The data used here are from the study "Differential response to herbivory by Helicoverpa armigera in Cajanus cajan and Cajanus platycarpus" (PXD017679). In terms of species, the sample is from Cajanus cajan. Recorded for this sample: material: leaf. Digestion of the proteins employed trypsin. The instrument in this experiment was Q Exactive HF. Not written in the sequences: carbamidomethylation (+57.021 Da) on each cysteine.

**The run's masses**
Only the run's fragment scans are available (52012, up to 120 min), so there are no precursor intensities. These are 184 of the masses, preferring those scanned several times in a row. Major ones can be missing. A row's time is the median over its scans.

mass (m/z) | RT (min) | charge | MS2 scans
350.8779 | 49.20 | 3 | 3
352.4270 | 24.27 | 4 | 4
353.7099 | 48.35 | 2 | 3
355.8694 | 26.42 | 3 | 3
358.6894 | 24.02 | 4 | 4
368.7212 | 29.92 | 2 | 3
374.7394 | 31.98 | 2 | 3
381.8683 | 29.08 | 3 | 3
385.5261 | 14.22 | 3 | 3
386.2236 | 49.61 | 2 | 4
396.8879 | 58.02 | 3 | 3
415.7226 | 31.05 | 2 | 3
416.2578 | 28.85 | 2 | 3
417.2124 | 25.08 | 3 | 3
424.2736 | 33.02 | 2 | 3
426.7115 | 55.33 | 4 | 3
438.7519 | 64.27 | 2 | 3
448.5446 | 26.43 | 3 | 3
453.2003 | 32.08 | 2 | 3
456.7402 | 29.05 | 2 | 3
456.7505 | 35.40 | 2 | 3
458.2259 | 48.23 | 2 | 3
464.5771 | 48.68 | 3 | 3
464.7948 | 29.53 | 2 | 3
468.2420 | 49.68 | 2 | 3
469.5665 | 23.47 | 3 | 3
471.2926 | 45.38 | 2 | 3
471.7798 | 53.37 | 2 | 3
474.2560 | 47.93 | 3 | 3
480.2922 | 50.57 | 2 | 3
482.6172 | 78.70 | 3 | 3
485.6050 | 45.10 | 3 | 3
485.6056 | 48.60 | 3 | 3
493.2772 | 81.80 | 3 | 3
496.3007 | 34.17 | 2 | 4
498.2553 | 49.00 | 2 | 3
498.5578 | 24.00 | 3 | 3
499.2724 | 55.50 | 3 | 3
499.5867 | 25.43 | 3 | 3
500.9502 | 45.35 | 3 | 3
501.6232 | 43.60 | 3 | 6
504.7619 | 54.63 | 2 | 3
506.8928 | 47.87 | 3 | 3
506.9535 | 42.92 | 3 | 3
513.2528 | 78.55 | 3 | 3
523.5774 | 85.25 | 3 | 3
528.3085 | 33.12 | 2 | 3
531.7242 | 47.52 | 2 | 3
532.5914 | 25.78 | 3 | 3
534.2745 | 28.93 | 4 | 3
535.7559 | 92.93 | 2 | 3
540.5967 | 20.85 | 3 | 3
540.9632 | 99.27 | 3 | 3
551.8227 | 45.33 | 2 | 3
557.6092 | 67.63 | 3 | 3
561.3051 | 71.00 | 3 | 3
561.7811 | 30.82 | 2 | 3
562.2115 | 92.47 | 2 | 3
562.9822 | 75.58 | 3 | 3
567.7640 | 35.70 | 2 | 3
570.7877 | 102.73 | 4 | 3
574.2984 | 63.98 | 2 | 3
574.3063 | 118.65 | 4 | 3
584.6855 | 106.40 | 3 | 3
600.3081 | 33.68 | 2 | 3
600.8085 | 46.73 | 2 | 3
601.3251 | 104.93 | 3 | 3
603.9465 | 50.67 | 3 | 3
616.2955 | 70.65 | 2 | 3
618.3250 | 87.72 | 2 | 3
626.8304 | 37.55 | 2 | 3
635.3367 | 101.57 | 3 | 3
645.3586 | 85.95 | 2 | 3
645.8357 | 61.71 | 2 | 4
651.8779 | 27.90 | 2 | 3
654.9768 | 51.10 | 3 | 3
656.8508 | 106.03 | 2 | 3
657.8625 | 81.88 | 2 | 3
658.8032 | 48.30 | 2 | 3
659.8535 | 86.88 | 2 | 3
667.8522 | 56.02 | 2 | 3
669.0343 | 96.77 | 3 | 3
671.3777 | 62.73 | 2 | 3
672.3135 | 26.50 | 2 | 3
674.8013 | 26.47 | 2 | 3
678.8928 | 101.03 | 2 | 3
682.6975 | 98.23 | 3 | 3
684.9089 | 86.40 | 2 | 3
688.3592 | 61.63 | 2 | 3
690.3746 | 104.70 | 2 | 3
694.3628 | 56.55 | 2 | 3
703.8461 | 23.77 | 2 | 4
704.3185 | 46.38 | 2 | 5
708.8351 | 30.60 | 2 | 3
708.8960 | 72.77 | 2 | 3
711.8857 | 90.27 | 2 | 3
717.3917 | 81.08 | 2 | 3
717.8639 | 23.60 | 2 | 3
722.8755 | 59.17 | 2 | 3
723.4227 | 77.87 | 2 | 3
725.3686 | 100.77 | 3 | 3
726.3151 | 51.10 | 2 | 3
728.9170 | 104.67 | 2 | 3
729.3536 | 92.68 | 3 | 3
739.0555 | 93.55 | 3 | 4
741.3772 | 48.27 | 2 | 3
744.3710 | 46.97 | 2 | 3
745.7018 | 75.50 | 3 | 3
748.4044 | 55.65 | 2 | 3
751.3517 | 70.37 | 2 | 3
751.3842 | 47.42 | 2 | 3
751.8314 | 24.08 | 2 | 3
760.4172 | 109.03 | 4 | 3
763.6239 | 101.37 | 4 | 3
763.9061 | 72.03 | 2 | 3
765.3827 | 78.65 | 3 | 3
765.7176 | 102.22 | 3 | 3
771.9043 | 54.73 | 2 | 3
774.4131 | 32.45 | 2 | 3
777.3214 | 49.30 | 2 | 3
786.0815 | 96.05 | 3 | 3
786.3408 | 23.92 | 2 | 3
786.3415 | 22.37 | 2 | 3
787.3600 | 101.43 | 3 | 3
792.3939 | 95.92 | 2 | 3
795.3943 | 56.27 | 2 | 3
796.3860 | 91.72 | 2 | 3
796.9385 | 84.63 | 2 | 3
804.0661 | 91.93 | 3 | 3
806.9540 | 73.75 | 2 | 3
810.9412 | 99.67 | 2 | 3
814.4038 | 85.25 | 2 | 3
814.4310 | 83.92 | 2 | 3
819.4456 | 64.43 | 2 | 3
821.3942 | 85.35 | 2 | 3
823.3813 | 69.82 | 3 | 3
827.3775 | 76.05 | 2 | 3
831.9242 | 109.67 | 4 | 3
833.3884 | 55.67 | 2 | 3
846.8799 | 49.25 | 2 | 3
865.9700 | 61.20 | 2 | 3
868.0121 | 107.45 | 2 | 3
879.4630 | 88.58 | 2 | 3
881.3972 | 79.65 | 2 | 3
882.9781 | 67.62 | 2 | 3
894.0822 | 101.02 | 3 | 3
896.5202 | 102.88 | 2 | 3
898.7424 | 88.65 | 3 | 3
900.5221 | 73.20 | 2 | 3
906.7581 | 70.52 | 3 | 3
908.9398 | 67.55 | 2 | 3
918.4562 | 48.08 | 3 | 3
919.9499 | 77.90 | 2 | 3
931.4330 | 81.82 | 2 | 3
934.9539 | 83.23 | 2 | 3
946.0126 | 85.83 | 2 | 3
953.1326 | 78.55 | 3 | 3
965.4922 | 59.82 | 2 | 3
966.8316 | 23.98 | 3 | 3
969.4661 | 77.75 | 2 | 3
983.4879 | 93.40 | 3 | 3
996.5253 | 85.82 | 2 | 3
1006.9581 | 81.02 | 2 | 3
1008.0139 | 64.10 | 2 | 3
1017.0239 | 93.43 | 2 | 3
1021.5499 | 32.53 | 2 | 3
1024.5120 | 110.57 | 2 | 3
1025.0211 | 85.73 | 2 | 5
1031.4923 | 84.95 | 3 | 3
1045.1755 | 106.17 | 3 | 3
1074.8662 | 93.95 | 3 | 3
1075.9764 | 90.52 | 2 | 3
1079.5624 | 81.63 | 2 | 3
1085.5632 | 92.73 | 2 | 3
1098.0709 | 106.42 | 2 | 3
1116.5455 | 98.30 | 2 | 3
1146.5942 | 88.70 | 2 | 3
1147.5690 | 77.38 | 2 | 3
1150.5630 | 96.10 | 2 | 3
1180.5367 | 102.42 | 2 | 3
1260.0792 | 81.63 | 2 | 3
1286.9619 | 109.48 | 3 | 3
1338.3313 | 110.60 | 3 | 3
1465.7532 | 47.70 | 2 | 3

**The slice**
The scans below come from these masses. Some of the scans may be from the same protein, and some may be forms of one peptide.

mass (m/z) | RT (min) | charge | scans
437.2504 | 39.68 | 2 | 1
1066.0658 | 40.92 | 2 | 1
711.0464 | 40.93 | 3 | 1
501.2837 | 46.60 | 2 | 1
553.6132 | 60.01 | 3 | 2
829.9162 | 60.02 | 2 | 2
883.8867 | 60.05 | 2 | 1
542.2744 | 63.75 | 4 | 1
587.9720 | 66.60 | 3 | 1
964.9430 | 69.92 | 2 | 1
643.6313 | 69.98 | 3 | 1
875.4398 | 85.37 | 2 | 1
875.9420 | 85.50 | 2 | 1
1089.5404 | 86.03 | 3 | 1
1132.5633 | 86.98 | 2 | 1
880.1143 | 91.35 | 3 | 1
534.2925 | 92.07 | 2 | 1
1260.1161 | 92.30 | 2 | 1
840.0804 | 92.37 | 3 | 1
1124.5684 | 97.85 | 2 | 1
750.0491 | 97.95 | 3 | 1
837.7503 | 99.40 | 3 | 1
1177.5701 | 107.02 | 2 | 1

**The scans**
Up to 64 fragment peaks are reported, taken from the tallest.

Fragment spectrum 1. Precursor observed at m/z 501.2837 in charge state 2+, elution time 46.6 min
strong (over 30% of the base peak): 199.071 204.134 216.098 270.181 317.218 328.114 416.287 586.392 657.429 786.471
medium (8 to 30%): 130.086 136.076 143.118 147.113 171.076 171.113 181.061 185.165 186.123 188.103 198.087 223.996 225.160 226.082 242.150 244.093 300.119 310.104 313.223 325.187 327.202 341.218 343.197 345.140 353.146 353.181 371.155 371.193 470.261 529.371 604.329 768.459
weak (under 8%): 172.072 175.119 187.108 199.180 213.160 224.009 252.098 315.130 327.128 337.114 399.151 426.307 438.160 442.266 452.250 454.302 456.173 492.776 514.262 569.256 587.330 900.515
Proposed sequence: TNEAGIVLGK, 99%
Assignments: 147.11 = y1+ | 204.13 = y2+ | 317.22 = y3+ | 416.29 = y4+ | 529.37 = y5+ | 586.39 = y6+ | 657.43 = y7+ | 786.47 = y8+ | 900.52 = y9+ | 216.10 = b2+ | 345.14 = b3+ | 130.09 = y1-NH3+ | 186.12 = y2-H2O+ | 187.11 = y2-NH3+ | 768.46 = y8-H2O+ | 198.09 = b2-H2O+ | 199.07 = b2-NH3+ | 327.13 = b3-H2O+ | 328.11 = b3-NH3+ | 399.15 = b4-NH3+ | 456.17 = b5-NH3+ | 569.26 = b6-NH3+ | 188.10 = a2+ | 492.78 = parent-NH3++ | 143.12 = int(GI-CO) | 171.11 = int(GI) | 185.17 = int(IV-CO) | 213.16 = int(IV) | 226.08 = int(NE-H2O) | 242.15 = int(AGI) | 244.09 = int(NE) | 270.18 = int(GIV) | 315.13 = int(NEA) | 341.22 = int(AGIV) | 371.19 = int(EAGI)

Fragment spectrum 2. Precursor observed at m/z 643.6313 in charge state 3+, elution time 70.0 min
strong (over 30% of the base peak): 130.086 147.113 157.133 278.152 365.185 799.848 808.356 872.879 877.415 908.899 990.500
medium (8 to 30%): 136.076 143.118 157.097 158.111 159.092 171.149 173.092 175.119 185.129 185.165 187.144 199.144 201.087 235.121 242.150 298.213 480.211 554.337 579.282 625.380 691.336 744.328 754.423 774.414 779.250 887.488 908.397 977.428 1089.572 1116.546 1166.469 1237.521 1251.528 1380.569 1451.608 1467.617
Proposed sequence: LAEQAERYEEMVDSMK, 99%
Assignments: 147.11 = y1+ | 278.15 = y2+ | 365.19 = y3+ | 480.21 = y4+ | 579.28 = y5+ | 744.33 = y12++ | 808.36 = y13++ | 872.88 = y14++ | 908.40 = y15++ | 185.13 = b2+ | 130.09 = y1-NH3+ | 799.85 = y13-NH3++ | 157.13 = a2+ | 173.09 = int(AE-CO) | 201.09 = int(AE) | 136.08 = imm Y
Apparently also in the isolation window: VVVLWTANTER (2+, m/z 644.36): 175.12 = y1+ | 199.14 = b2+ | 298.21 = b3+ | 691.34 = y6+ | 877.42 = y7+ | 990.50 = y8+ | 1089.57 = y9+

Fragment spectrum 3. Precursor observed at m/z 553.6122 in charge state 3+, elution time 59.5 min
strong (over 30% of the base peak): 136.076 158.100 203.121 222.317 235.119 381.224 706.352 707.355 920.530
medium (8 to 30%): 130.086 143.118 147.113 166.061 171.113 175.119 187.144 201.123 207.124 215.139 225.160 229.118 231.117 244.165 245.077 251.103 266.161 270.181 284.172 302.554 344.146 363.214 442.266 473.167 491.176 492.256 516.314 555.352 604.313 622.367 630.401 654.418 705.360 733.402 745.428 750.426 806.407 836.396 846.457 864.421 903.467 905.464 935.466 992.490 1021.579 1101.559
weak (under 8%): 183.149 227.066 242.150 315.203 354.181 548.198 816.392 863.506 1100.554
Proposed sequence: MVEDYTGLQLQPHK, 99%
Assignments: 147.11 = y1+ | 284.17 = y2+ | 381.22 = y3+ | 622.37 = y5+ | 750.43 = y6+ | 863.51 = y7+ | 920.53 = y8+ | 1021.58 = y9+ | 231.12 = b2+ | 130.09 = y1-NH3+ | 266.16 = y2-H2O+ | 363.21 = y3-H2O+ | 492.26 = y4-NH3+ | 733.40 = y6-NH3+ | 706.35 = y12-NH3++ | 203.12 = a2+ | 344.15 = int(VED) | 136.08 = imm Y

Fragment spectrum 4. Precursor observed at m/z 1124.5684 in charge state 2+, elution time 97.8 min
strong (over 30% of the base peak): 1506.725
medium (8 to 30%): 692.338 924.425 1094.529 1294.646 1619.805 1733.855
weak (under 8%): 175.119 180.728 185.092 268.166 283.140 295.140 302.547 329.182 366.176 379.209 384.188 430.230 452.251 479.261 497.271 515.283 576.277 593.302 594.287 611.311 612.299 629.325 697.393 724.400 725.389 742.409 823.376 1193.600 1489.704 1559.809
Proposed sequence: AGATTLNIPDTVGITMPSEFGR, 99%
Assignments: 175.12 = y1+ | 379.21 = y3+ | 692.34 = y6+ | 823.38 = y7+ | 924.43 = y8+ | 1094.53 = y10+ | 1193.60 = y11+ | 1294.65 = y12+ | 1506.73 = y14+ | 1619.81 = y15+ | 1733.86 = y16+ | 515.28 = b6+ | 629.33 = b7+ | 742.41 = b8+ | 1489.70 = y14-NH3+ | 283.14 = b4-H2O+ | 384.19 = b5-H2O+ | 497.27 = b6-H2O+ | 611.31 = b7-H2O+ | 612.30 = b7-NH3+ | 724.40 = b8-H2O+ | 725.39 = b8-NH3+ | 185.09 = int(PS) | 329.18 = int(TLN) | 430.23 = int(TTLN)

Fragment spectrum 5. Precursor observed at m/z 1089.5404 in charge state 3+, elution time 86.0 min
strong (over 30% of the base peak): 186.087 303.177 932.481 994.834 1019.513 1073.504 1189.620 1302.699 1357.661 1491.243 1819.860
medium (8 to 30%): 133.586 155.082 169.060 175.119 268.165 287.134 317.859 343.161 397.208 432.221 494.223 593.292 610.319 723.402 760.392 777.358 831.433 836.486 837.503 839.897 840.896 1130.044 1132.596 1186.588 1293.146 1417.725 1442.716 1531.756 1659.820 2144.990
Proposed sequence: ANTPGIENVIISTHCQNDLGLSTANTLEGAR, 99%
Assignments: 175.12 = y1+ | 303.18 = y3+ | 432.22 = y4+ | 760.39 = y7+ | 831.43 = y8+ | 932.48 = y9+ | 1019.51 = y10+ | 1132.60 = y11+ | 1189.62 = y12+ | 1302.70 = y13+ | 1417.73 = y14+ | 1531.76 = y15+ | 1659.82 = y16+ | 1819.86 = y17+ | 2144.99 = y20+ | 186.09 = b2+ | 287.13 = b3+ | 169.06 = b2-NH3+ | 155.08 = int(PG) | 268.17 = int(PGI) | 343.16 = int(ENV) | 397.21 = int(PGIE) | 610.32 = int(PGIENV)

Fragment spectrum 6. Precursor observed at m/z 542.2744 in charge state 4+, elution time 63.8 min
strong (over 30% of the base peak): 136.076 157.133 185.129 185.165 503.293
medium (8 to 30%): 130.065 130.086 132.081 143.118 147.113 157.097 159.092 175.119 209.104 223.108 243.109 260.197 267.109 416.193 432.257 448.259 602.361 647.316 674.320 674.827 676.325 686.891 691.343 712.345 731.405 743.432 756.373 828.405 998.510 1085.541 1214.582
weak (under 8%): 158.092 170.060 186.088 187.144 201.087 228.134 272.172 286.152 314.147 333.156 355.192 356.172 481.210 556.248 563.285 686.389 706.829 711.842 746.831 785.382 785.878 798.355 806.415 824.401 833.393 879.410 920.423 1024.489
Proposed sequence: ALVGANAFAHESGIHQDGMLK, 99%
Assignments: 147.11 = y1+ | 260.20 = y2+ | 448.26 = y4+ | 563.29 = y5+ | 691.34 = y6+ | 828.41 = y7+ | 998.51 = y9+ | 1085.54 = y10+ | 1214.58 = y11+ | 676.33 = y12++ | 711.84 = y13++ | 785.38 = y14++ | 185.13 = b2+ | 130.09 = y1-NH3+ | 674.32 = y6-NH3+ | 157.13 = a2+ | 228.13 = int(VGA) | 243.11 = int(GAN) | 314.15 = int(GANA) | 333.16 = int(NAF) | 356.17 = int(FAH) | 712.35 = y13++ isotope | 785.88 = y14++ isotope

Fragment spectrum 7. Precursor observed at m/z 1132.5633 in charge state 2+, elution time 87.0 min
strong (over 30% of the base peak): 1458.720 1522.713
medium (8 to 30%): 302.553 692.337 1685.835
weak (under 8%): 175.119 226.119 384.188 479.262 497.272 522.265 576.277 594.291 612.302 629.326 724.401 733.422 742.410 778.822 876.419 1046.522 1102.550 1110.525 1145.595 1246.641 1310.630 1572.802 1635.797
Against scan 4, the neutral mass is about 15.99 Da heavier. Recurring here: that scan's b7+, b8+, y1+ and y6+. Shifted by that mass: scan 4's y10+ to 1110.53, y12+ to 1310.63, y14+ to 1522.71, y15+ to 1635.80.
Proposed sequence: AGATTLNIPDTVGITM(ox)PSEFGR, 90%
Assignments: 175.12 = y1+ | 692.34 = y6+ | 1110.53 = y10+ | 1310.63 = y12+ | 1522.71 = y14+ | 1635.80 = y15+ | 629.33 = b7+ | 742.41 = b8+ | 1572.80 = b16+ | 876.42 = y8-CH4SO+ | 1046.52 = y10-CH4SO+ | 1145.60 = y11-CH4SO+ | 1246.64 = y12-CH4SO+ | 1458.72 = y14-CH4SO+ | 384.19 = b5-H2O+ | 497.27 = b6-H2O+ | 612.30 = b7-NH3+ | 724.40 = b8-H2O+

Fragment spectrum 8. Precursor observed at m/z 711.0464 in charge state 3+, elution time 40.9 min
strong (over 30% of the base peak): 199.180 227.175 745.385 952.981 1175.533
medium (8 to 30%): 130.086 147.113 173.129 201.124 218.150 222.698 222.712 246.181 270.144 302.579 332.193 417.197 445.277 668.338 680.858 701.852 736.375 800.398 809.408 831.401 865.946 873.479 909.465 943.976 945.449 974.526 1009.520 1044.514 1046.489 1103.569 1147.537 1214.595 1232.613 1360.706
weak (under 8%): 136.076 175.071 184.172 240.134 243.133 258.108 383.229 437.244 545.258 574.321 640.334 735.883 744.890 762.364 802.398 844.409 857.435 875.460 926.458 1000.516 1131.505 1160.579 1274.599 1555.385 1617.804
Proposed sequence: ILSSIEQKEETKGNELNAK, 99%
Assignments: 147.11 = y1+ | 218.15 = y2+ | 332.19 = y3+ | 445.28 = y4+ | 574.32 = y5+ | 745.39 = y7+ | 873.48 = y8+ | 437.24 = y8++ | 974.53 = y9+ | 1103.57 = y10+ | 1232.61 = y11+ | 1360.71 = y12+ | 680.86 = y12++ | 744.89 = y13++ | 1617.80 = y14+ | 809.41 = y14++ | 865.95 = y15++ | 909.47 = y16++ | 952.98 = y17++ | 1009.52 = y18++ | 227.18 = b2+ | 130.09 = y1-NH3+ | 201.12 = y2-NH3+ | 1214.60 = y11-H2O+ | 735.88 = y13-H2O++ | 736.38 = y13-NH3++ | 800.40 = y14-H2O++ | 857.44 = y15-NH3++ | 943.98 = y17-H2O++ | 1000.52 = y18-H2O++ | 383.23 = b4-H2O+ | 199.18 = a2+ | 175.07 = int(SS) | 243.13 = int(IE) | 258.11 = int(EQ) | 417.20 = int(SSIE)

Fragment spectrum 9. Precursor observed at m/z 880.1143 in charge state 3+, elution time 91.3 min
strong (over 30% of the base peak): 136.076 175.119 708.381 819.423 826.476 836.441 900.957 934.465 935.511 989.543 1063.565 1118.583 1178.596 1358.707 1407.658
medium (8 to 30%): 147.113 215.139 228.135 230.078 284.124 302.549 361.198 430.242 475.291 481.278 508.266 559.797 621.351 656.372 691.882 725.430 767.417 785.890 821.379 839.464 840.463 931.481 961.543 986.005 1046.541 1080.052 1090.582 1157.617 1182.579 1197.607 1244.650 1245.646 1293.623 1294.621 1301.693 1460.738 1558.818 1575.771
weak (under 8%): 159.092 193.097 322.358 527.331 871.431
Proposed sequence: KRLEELGYELNDDQVQSLFWR, 99%
Assignments: 175.12 = y1+ | 361.20 = y2+ | 508.27 = y3+ | 621.35 = y4+ | 708.38 = y5+ | 836.44 = y6+ | 935.51 = y7+ | 1063.57 = y8+ | 1178.60 = y9+ | 1293.62 = y10+ | 1407.66 = y11+ | 527.33 = b4+ | 656.37 = b5+ | 826.48 = b7+ | 989.54 = b8+ | 1118.58 = b9+ | 559.80 = b9++ | 1460.74 = b12+ | 1575.77 = b13+ | 819.42 = y6-NH3+ | 1046.54 = y8-NH3+ | 961.54 = a8+ | 1090.58 = a9+ | 228.14 = int(LN) | 230.08 = int(ND) | 136.08 = imm Y | 159.09 = imm W

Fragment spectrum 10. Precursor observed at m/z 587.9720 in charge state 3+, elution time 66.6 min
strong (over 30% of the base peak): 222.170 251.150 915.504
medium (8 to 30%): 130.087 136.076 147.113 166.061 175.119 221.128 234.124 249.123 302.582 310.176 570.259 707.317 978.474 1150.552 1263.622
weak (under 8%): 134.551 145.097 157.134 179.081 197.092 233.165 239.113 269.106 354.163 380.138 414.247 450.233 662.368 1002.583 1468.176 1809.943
Proposed sequence: IHTFIATSAIHMEYK, 99%
Assignments: 147.11 = y1+ | 310.18 = y2+ | 570.26 = y4+ | 707.32 = y5+ | 354.16 = y5++ | 978.47 = y8+ | 1150.55 = y10+ | 251.15 = b2+ | 130.09 = y1-NH3+ | 136.08 = imm Y

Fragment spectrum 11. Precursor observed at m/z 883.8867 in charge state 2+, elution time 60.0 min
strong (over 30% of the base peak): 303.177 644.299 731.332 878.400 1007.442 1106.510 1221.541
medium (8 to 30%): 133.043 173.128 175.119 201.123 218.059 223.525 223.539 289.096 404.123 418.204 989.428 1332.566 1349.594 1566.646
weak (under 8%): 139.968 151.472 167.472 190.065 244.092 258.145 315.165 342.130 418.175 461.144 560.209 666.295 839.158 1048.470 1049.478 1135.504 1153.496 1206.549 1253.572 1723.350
Proposed sequence: SLGCQDVEFSPEDAGR, 99%
Assignments: 175.12 = y1+ | 303.18 = y3+ | 418.20 = y4+ | 644.30 = y6+ | 731.33 = y7+ | 878.40 = y8+ | 1007.44 = y9+ | 1106.51 = y10+ | 1221.54 = y11+ | 1566.65 = y14+ | 201.12 = b2+ | 258.15 = b3+ | 418.18 = b4+ | 989.43 = y9-H2O+ | 666.30 = y12-H2O++ | 173.13 = a2+ | 190.07 = int(GC-CO) | 218.06 = int(GC) | 244.09 = int(QD) | 289.10 = int(CQ) | 342.13 = int(PED) | 404.12 = int(CQD) | 461.14 = int(GCQD) | 133.04 = imm C(cam)

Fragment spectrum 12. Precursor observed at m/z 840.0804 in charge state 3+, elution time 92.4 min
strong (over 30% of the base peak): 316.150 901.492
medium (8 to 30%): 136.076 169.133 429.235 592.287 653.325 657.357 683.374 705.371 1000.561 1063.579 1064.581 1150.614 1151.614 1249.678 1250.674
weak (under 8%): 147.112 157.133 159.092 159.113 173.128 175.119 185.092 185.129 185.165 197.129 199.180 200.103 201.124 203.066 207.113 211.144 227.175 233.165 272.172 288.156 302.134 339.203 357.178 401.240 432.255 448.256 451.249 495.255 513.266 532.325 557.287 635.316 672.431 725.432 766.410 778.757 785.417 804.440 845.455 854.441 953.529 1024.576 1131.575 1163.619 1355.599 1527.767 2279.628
Proposed sequence: AIAQEVGNAVDDDGYVPVICGLSR, 90%
Assignments: 175.12 = y1+ | 432.26 = y4+ | 592.29 = y5+ | 705.37 = y6+ | 804.44 = y7+ | 901.49 = y8+ | 451.25 = y8++ | 1000.56 = y9+ | 1163.62 = y10+ | 185.13 = b2+ | 513.27 = b5+ | 854.44 = b9+ | 1355.60 = b14+ | 495.26 = b5-H2O+ | 157.13 = a2+ | 169.13 = int(VP-CO) | 173.13 = int(LS-CO) | 197.13 = int(VP) | 200.10 = int(AQ) | 201.12 = int(LS) | 357.18 = int(QEV) | 136.08 = imm Y
Apparently also in the isolation window: SDIIVSPSILSANFSK (2+, m/z 839.46): 147.11 = y1+ | 203.07 = b2+ | 316.15 = b3+ | 429.24 = b4+ | 653.33 = y6+ | 766.41 = y7+ | 1063.58 = y10+ | 1150.61 = y11+ | 1249.68 = y12+

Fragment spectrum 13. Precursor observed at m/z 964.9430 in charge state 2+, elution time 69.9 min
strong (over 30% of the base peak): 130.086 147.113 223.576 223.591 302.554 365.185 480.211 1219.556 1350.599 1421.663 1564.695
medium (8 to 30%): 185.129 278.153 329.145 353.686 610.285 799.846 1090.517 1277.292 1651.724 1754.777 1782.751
Same neutral mass as scan 2, in a different charge state and at about the same time. Recurring here: scan 2's b2+, y1+, y2+, y3+ and y4+.
Proposed sequence: LAEQAERYEEMVDSMK, 99%
Assignments: 147.11 = y1+ | 278.15 = y2+ | 365.19 = y3+ | 480.21 = y4+ | 185.13 = b2+ | 1090.52 = b9+ | 1219.56 = b10+ | 610.29 = b10++ | 1350.60 = b11+ | 1564.70 = b13+ | 1651.72 = b14+ | 1782.75 = b15+ | 130.09 = y1-NH3+ | 799.85 = y13-NH3++ | 1754.78 = a15+ | 329.15 = int(AEQ)

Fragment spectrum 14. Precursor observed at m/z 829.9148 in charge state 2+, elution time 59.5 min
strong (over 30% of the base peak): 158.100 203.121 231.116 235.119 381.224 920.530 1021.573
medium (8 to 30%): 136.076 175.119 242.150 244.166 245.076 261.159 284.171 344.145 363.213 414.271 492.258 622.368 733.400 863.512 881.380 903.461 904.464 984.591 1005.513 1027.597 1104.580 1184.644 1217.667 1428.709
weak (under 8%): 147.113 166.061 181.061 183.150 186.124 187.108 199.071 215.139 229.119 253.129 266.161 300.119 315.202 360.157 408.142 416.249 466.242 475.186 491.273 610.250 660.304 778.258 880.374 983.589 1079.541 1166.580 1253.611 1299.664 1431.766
Same neutral mass as scan 3, in a different charge state and at about the same time. Recurring here: scan 3's b2+, y1+, y2+, y3+, y5+, y7+, y8+ and y9+.
Proposed sequence: MVEDYTGLQLQPHK, 99%
Assignments: 147.11 = y1+ | 284.17 = y2+ | 381.22 = y3+ | 622.37 = y5+ | 863.51 = y7+ | 920.53 = y8+ | 1021.57 = y9+ | 1184.64 = y10+ | 1299.66 = y11+ | 1428.71 = y12+ | 231.12 = b2+ | 360.16 = b3+ | 475.19 = b4+ | 266.16 = y2-H2O+ | 363.21 = y3-H2O+ | 491.27 = y4-H2O+ | 492.26 = y4-NH3+ | 733.40 = y6-NH3+ | 203.12 = a2+ | 229.12 = int(VE) | 235.12 = int(PH) | 242.15 = int(LQ) | 245.08 = int(ED) | 344.15 = int(VED) | 408.14 = int(EDY) | 136.08 = imm Y

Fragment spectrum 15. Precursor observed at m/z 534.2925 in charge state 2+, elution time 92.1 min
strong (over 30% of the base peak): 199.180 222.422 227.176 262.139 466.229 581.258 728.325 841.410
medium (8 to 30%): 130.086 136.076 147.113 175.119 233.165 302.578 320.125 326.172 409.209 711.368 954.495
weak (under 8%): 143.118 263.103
Proposed sequence: ILLFDGFDK, 99%
Assignments: 147.11 = y1+ | 262.14 = y2+ | 409.21 = y3+ | 466.23 = y4+ | 581.26 = y5+ | 728.33 = y6+ | 841.41 = y7+ | 954.50 = y8+ | 227.18 = b2+ | 130.09 = y1-NH3+ | 199.18 = a2+ | 263.10 = int(FD) | 320.13 = int(FDG)

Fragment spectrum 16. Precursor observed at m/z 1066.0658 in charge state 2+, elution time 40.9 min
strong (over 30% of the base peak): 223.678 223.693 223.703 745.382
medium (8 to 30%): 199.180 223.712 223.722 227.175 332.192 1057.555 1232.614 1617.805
Same neutral mass as scan 8, at another charge and at about the same time. Shared peaks include scan 8's b2+, y3+, y7+, y11+ and y14+.
Proposed sequence: ILSSIEQKEETKGNELNAK, 90%
Assignments: 332.19 = y3+ | 745.38 = y7+ | 1232.61 = y11+ | 1617.81 = y14+ | 227.18 = b2+ | 199.18 = a2+ | 1057.56 = parent-NH3++

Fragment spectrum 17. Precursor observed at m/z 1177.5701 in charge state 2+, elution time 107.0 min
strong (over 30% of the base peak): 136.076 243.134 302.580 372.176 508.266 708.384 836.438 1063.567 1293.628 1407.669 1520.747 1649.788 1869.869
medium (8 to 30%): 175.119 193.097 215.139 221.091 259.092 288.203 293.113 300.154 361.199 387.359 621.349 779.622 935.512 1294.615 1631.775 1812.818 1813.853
Compared with scan 9, the neutral mass is about 284.20 Da lighter. The peaks in common include that scan's y3+, y4+, y5+, y6+, y7+, y8+, y10+ and y11+. Moved by the same mass: scan 9's b4+ to 243.13 (b2+ here), b5+ to 372.18 (b3+ here).
Proposed sequence: LEELGYELNDDQVQSLFWR, 99%
Assignments: 175.12 = y1+ | 361.20 = y2+ | 508.27 = y3+ | 621.35 = y4+ | 708.38 = y5+ | 836.44 = y6+ | 935.51 = y7+ | 1063.57 = y8+ | 1293.63 = y10+ | 1407.67 = y11+ | 1520.75 = y12+ | 1649.79 = y13+ | 1869.87 = y15+ | 243.13 = b2+ | 372.18 = b3+ | 1631.78 = y13-H2O+ | 215.14 = a2+ | 193.10 = int(GY-CO) | 221.09 = int(GY) | 259.09 = int(EE) | 293.11 = int(YE) | 300.15 = int(ELG) | 136.08 = imm Y

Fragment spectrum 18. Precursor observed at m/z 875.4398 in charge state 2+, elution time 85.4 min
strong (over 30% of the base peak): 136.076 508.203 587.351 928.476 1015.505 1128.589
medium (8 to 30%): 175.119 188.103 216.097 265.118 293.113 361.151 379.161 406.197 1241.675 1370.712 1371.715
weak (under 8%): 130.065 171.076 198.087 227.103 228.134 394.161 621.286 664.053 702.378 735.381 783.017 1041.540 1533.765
Proposed sequence: NTYEIISPEDIGLER with an M+1 precursor, 99%
Assignments: 175.12 = y1+ | 587.35 = y5+ | 702.38 = y6+ | 928.48 = y8+ | 1015.51 = y9+ | 1128.59 = y10+ | 1241.68 = y11+ | 1370.71 = y12+ | 1533.77 = y13+ | 216.10 = b2+ | 379.16 = b3+ | 508.20 = b4+ | 621.29 = b5+ | 198.09 = b2-H2O+ | 361.15 = b3-H2O+ | 188.10 = a2+ | 227.10 = int(PE) | 265.12 = int(TY) | 293.11 = int(YE) | 394.16 = int(TYE) | 406.20 = int(YEI) | 136.08 = imm Y | 1371.72 = y12+ isotope

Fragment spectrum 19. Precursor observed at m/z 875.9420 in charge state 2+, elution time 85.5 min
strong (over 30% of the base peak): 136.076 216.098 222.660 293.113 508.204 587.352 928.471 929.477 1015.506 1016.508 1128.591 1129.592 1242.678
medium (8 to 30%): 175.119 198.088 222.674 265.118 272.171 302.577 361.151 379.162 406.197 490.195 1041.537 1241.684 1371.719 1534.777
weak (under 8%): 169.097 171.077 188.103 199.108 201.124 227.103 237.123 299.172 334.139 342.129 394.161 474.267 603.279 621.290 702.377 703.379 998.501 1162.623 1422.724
Proposed sequence: NTYEIISPEDIGLER with an M+2 precursor, 99%
Assignments: 175.12 = y1+ | 474.27 = y4+ | 587.35 = y5+ | 702.38 = y6+ | 928.47 = y8+ | 1015.51 = y9+ | 1128.59 = y10+ | 1241.68 = y11+ | 216.10 = b2+ | 379.16 = b3+ | 508.20 = b4+ | 621.29 = b5+ | 198.09 = b2-H2O+ | 361.15 = b3-H2O+ | 490.20 = b4-H2O+ | 603.28 = b5-H2O+ | 188.10 = a2+ | 199.11 = int(PE-CO) | 201.12 = int(IS) | 227.10 = int(PE) | 237.12 = int(TY-CO) | 265.12 = int(TY) | 293.11 = int(YE) | 342.13 = int(PED) | 394.16 = int(TYE) | 406.20 = int(YEI) | 136.08 = imm Y | 703.38 = y6+ isotope | 929.48 = y8+ isotope | 1016.51 = y9+ isotope | 1129.59 = y10+ isotope | 1242.68 = y11+ isotope

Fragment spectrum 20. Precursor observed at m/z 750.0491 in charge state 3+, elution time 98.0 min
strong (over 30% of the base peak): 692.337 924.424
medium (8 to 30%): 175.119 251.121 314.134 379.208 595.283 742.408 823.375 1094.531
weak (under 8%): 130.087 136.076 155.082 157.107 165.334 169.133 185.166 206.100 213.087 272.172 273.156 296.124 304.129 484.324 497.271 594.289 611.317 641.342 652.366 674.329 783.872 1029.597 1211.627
The same neutral mass as scan 4, at another charge and at about the same time. The peaks in common include that scan's b8+, y1+, y3+, y6+, y7+, y8+ and y10+.
Proposed sequence: AGATTLNIPDTVGITMPSEFGR, 90%
Assignments: 175.12 = y1+ | 379.21 = y3+ | 595.28 = y5+ | 692.34 = y6+ | 823.38 = y7+ | 924.42 = y8+ | 1094.53 = y10+ | 742.41 = b8+ | 1211.63 = b13+ | 157.11 = y1-H2O+ | 674.33 = y6-H2O+ | 497.27 = b6-H2O+ | 611.32 = b7-H2O+ | 213.09 = int(PD) | 296.12 = int(PDT-H2O) | 314.13 = int(PDT)

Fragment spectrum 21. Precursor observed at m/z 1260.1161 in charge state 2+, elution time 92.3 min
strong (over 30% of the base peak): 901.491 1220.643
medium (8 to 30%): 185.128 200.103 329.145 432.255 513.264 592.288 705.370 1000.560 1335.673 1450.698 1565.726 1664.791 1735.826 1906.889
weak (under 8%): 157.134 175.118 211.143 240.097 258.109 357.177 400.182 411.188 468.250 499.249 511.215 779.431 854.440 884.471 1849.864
Proposed sequence: AIAQEVGNAVDDDGYVPVICGLSR with an M+1 precursor, 99%
Assignments: 175.12 = y1+ | 432.26 = y4+ | 592.29 = y5+ | 705.37 = y6+ | 901.49 = y8+ | 1000.56 = y9+ | 1220.64 = y11+ | 1335.67 = y12+ | 1450.70 = y13+ | 1565.73 = y14+ | 1664.79 = y15+ | 1735.83 = y16+ | 1849.86 = y17+ | 1906.89 = y18+ | 185.13 = b2+ | 513.26 = b5+ | 854.44 = b9+ | 884.47 = y8-NH3+ | 157.13 = a2+ | 200.10 = int(AQ) | 240.10 = int(QE-H2O) | 258.11 = int(QE) | 329.15 = int(AQE) | 357.18 = int(QEV) | 400.18 = int(EVGN)

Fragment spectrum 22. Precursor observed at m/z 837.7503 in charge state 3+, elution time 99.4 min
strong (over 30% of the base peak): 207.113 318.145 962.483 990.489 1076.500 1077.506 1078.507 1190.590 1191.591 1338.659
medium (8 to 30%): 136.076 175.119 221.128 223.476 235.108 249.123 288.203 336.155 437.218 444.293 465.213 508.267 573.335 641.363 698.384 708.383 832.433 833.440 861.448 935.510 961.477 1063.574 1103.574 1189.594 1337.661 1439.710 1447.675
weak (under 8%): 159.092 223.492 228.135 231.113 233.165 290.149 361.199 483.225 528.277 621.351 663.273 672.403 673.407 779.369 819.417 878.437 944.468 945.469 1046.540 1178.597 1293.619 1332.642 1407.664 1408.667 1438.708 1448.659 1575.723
Proposed sequence: RLEELGYELNDDQVQSLFWR with an M+1 precursor, 99%
Assignments: 175.12 = y1+ | 361.20 = y2+ | 508.27 = y3+ | 621.35 = y4+ | 708.38 = y5+ | 935.51 = y7+ | 1063.57 = y8+ | 1178.60 = y9+ | 1293.62 = y10+ | 1407.66 = y11+ | 528.28 = b4+ | 641.36 = b5+ | 698.38 = b6+ | 861.45 = b7+ | 990.49 = b8+ | 1103.57 = b9+ | 1332.64 = b11+ | 1447.68 = b12+ | 1575.72 = b13+ | 819.42 = y6-NH3+ | 1046.54 = y8-NH3+ | 779.37 = b13-H2O++ | 136.08 = imm Y | 159.09 = imm W | 1408.67 = y11+ isotope

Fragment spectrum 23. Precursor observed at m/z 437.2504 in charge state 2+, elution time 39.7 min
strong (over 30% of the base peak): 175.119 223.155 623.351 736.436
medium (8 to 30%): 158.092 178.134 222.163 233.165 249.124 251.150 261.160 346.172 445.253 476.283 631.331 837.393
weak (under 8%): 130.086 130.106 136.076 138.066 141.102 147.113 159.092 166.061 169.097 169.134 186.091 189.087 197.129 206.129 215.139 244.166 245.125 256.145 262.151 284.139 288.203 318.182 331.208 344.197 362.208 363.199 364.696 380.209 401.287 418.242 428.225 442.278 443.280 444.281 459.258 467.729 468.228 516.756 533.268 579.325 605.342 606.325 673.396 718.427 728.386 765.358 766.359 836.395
Proposed sequence: HIFLTSR, 99%
Assignments: 175.12 = y1+ | 262.15 = y2+ | 363.20 = y3+ | 476.28 = y4+ | 623.35 = y5+ | 736.44 = y6+ | 251.15 = b2+ | 158.09 = y1-NH3+ | 245.13 = y2-NH3+ | 346.17 = y3-NH3+ | 459.26 = y4-NH3+ | 605.34 = y5-H2O+ | 606.33 = y5-NH3+ | 718.43 = y6-H2O+ | 380.21 = b3-H2O+ | 223.16 = a2+ | 189.09 = int(TS) | 197.13 = int(LT-H2O) | 215.14 = int(LT) | 233.17 = int(IF-CO) | 261.16 = int(IF) | 344.20 = int(FLT-H2O) | 362.21 = int(FLT)

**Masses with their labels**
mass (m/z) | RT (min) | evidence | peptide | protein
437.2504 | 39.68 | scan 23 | HIFLTSR | 2-isopropylmalate synthase (A0A151U7Z0)
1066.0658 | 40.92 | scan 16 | ILSSIEQKEETKGNELNAK | 14-3-3-like protein D (A0A151SEM7)
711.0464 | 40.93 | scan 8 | ILSSIEQKEETKGNELNAK | 14-3-3-like protein D (A0A151SEM7)
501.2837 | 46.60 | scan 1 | TNEAGIVLGK | 2-isopropylmalate synthase (A0A151U7Z0)
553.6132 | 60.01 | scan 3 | MVEDYTGLQLQPHK | 2-isopropylmalate synthase (A0A151U7Z0)
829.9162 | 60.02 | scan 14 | MVEDYTGLQLQPHK | 2-isopropylmalate synthase (A0A151U7Z0)
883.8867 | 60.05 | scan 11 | SLGCQDVEFSPEDAGR | 2-isopropylmalate synthase (A0A151U7Z0)
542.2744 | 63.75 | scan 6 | ALVGANAFAHESGIHQDGMLK | 2-isopropylmalate synthase (A0A151U7Z0)
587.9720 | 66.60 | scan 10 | IHTFIATSAIHMEYK | 2-isopropylmalate synthase (A0A151U7Z0)
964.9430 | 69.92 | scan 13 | LAEQAERYEEMVDSMK | 14-3-3-like protein D (A0A151SEM7)
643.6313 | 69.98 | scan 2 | LAEQAERYEEMVDSMK | 14-3-3-like protein D (A0A151SEM7)
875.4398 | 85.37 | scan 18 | NTYEIISPEDIGLER with an M+1 precursor | 2-isopropylmalate synthase (A0A151U7Z0)
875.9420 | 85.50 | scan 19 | NTYEIISPEDIGLER with an M+2 precursor | 2-isopropylmalate synthase (A0A151U7Z0)
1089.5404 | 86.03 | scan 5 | ANTPGIENVIISTHCQNDLGLSTANTLEGAR | 2-isopropylmalate synthase (A0A151U7Z0)
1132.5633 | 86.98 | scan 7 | AGATTLNIPDTVGITM(ox)PSEFGR | 2-isopropylmalate synthase (A0A151U7Z0)
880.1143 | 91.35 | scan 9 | KRLEELGYELNDDQVQSLFWR | 2-isopropylmalate synthase (A0A151U7Z0)
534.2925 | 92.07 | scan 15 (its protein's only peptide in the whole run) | ILLFDGFDK | peptidyl-tRNA hydrolase (A0A151T3L0) (rests on one peptide)
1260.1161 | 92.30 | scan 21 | AIAQEVGNAVDDDGYVPVICGLSR with an M+1 precursor | 2-isopropylmalate synthase (A0A151U7Z0)
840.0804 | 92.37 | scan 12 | AIAQEVGNAVDDDGYVPVICGLSR | 2-isopropylmalate synthase (A0A151U7Z0)
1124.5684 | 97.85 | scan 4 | AGATTLNIPDTVGITMPSEFGR | 2-isopropylmalate synthase (A0A151U7Z0)
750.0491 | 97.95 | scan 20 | AGATTLNIPDTVGITMPSEFGR | 2-isopropylmalate synthase (A0A151U7Z0)
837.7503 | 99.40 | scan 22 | RLEELGYELNDDQVQSLFWR with an M+1 precursor | 2-isopropylmalate synthase (A0A151U7Z0)
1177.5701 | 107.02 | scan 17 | LEELGYELNDDQVQSLFWR | 2-isopropylmalate synthase (A0A151U7Z0)

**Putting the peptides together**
- Scans 1, 3, 4, 5, 6, 7, 9, 10, 11, 12, 14, 17, 18, 19, 20, 21, 22 and 23: 13 peptides of 2-isopropylmalate synthase (KK1_008131, A0A151U7Z0). These scans cover residues 38-61, 82-96, 117-132, 148-169, 176-206, 253-294, 297-321 and 330-350 of its 527 residues.
- Scans 2, 8, 13 and 16: 2 peptides of 14-3-3-like protein D (KK1_024669, A0A151SEM7). These scans cover residues 16-31 and 61-79 of its 272 residues.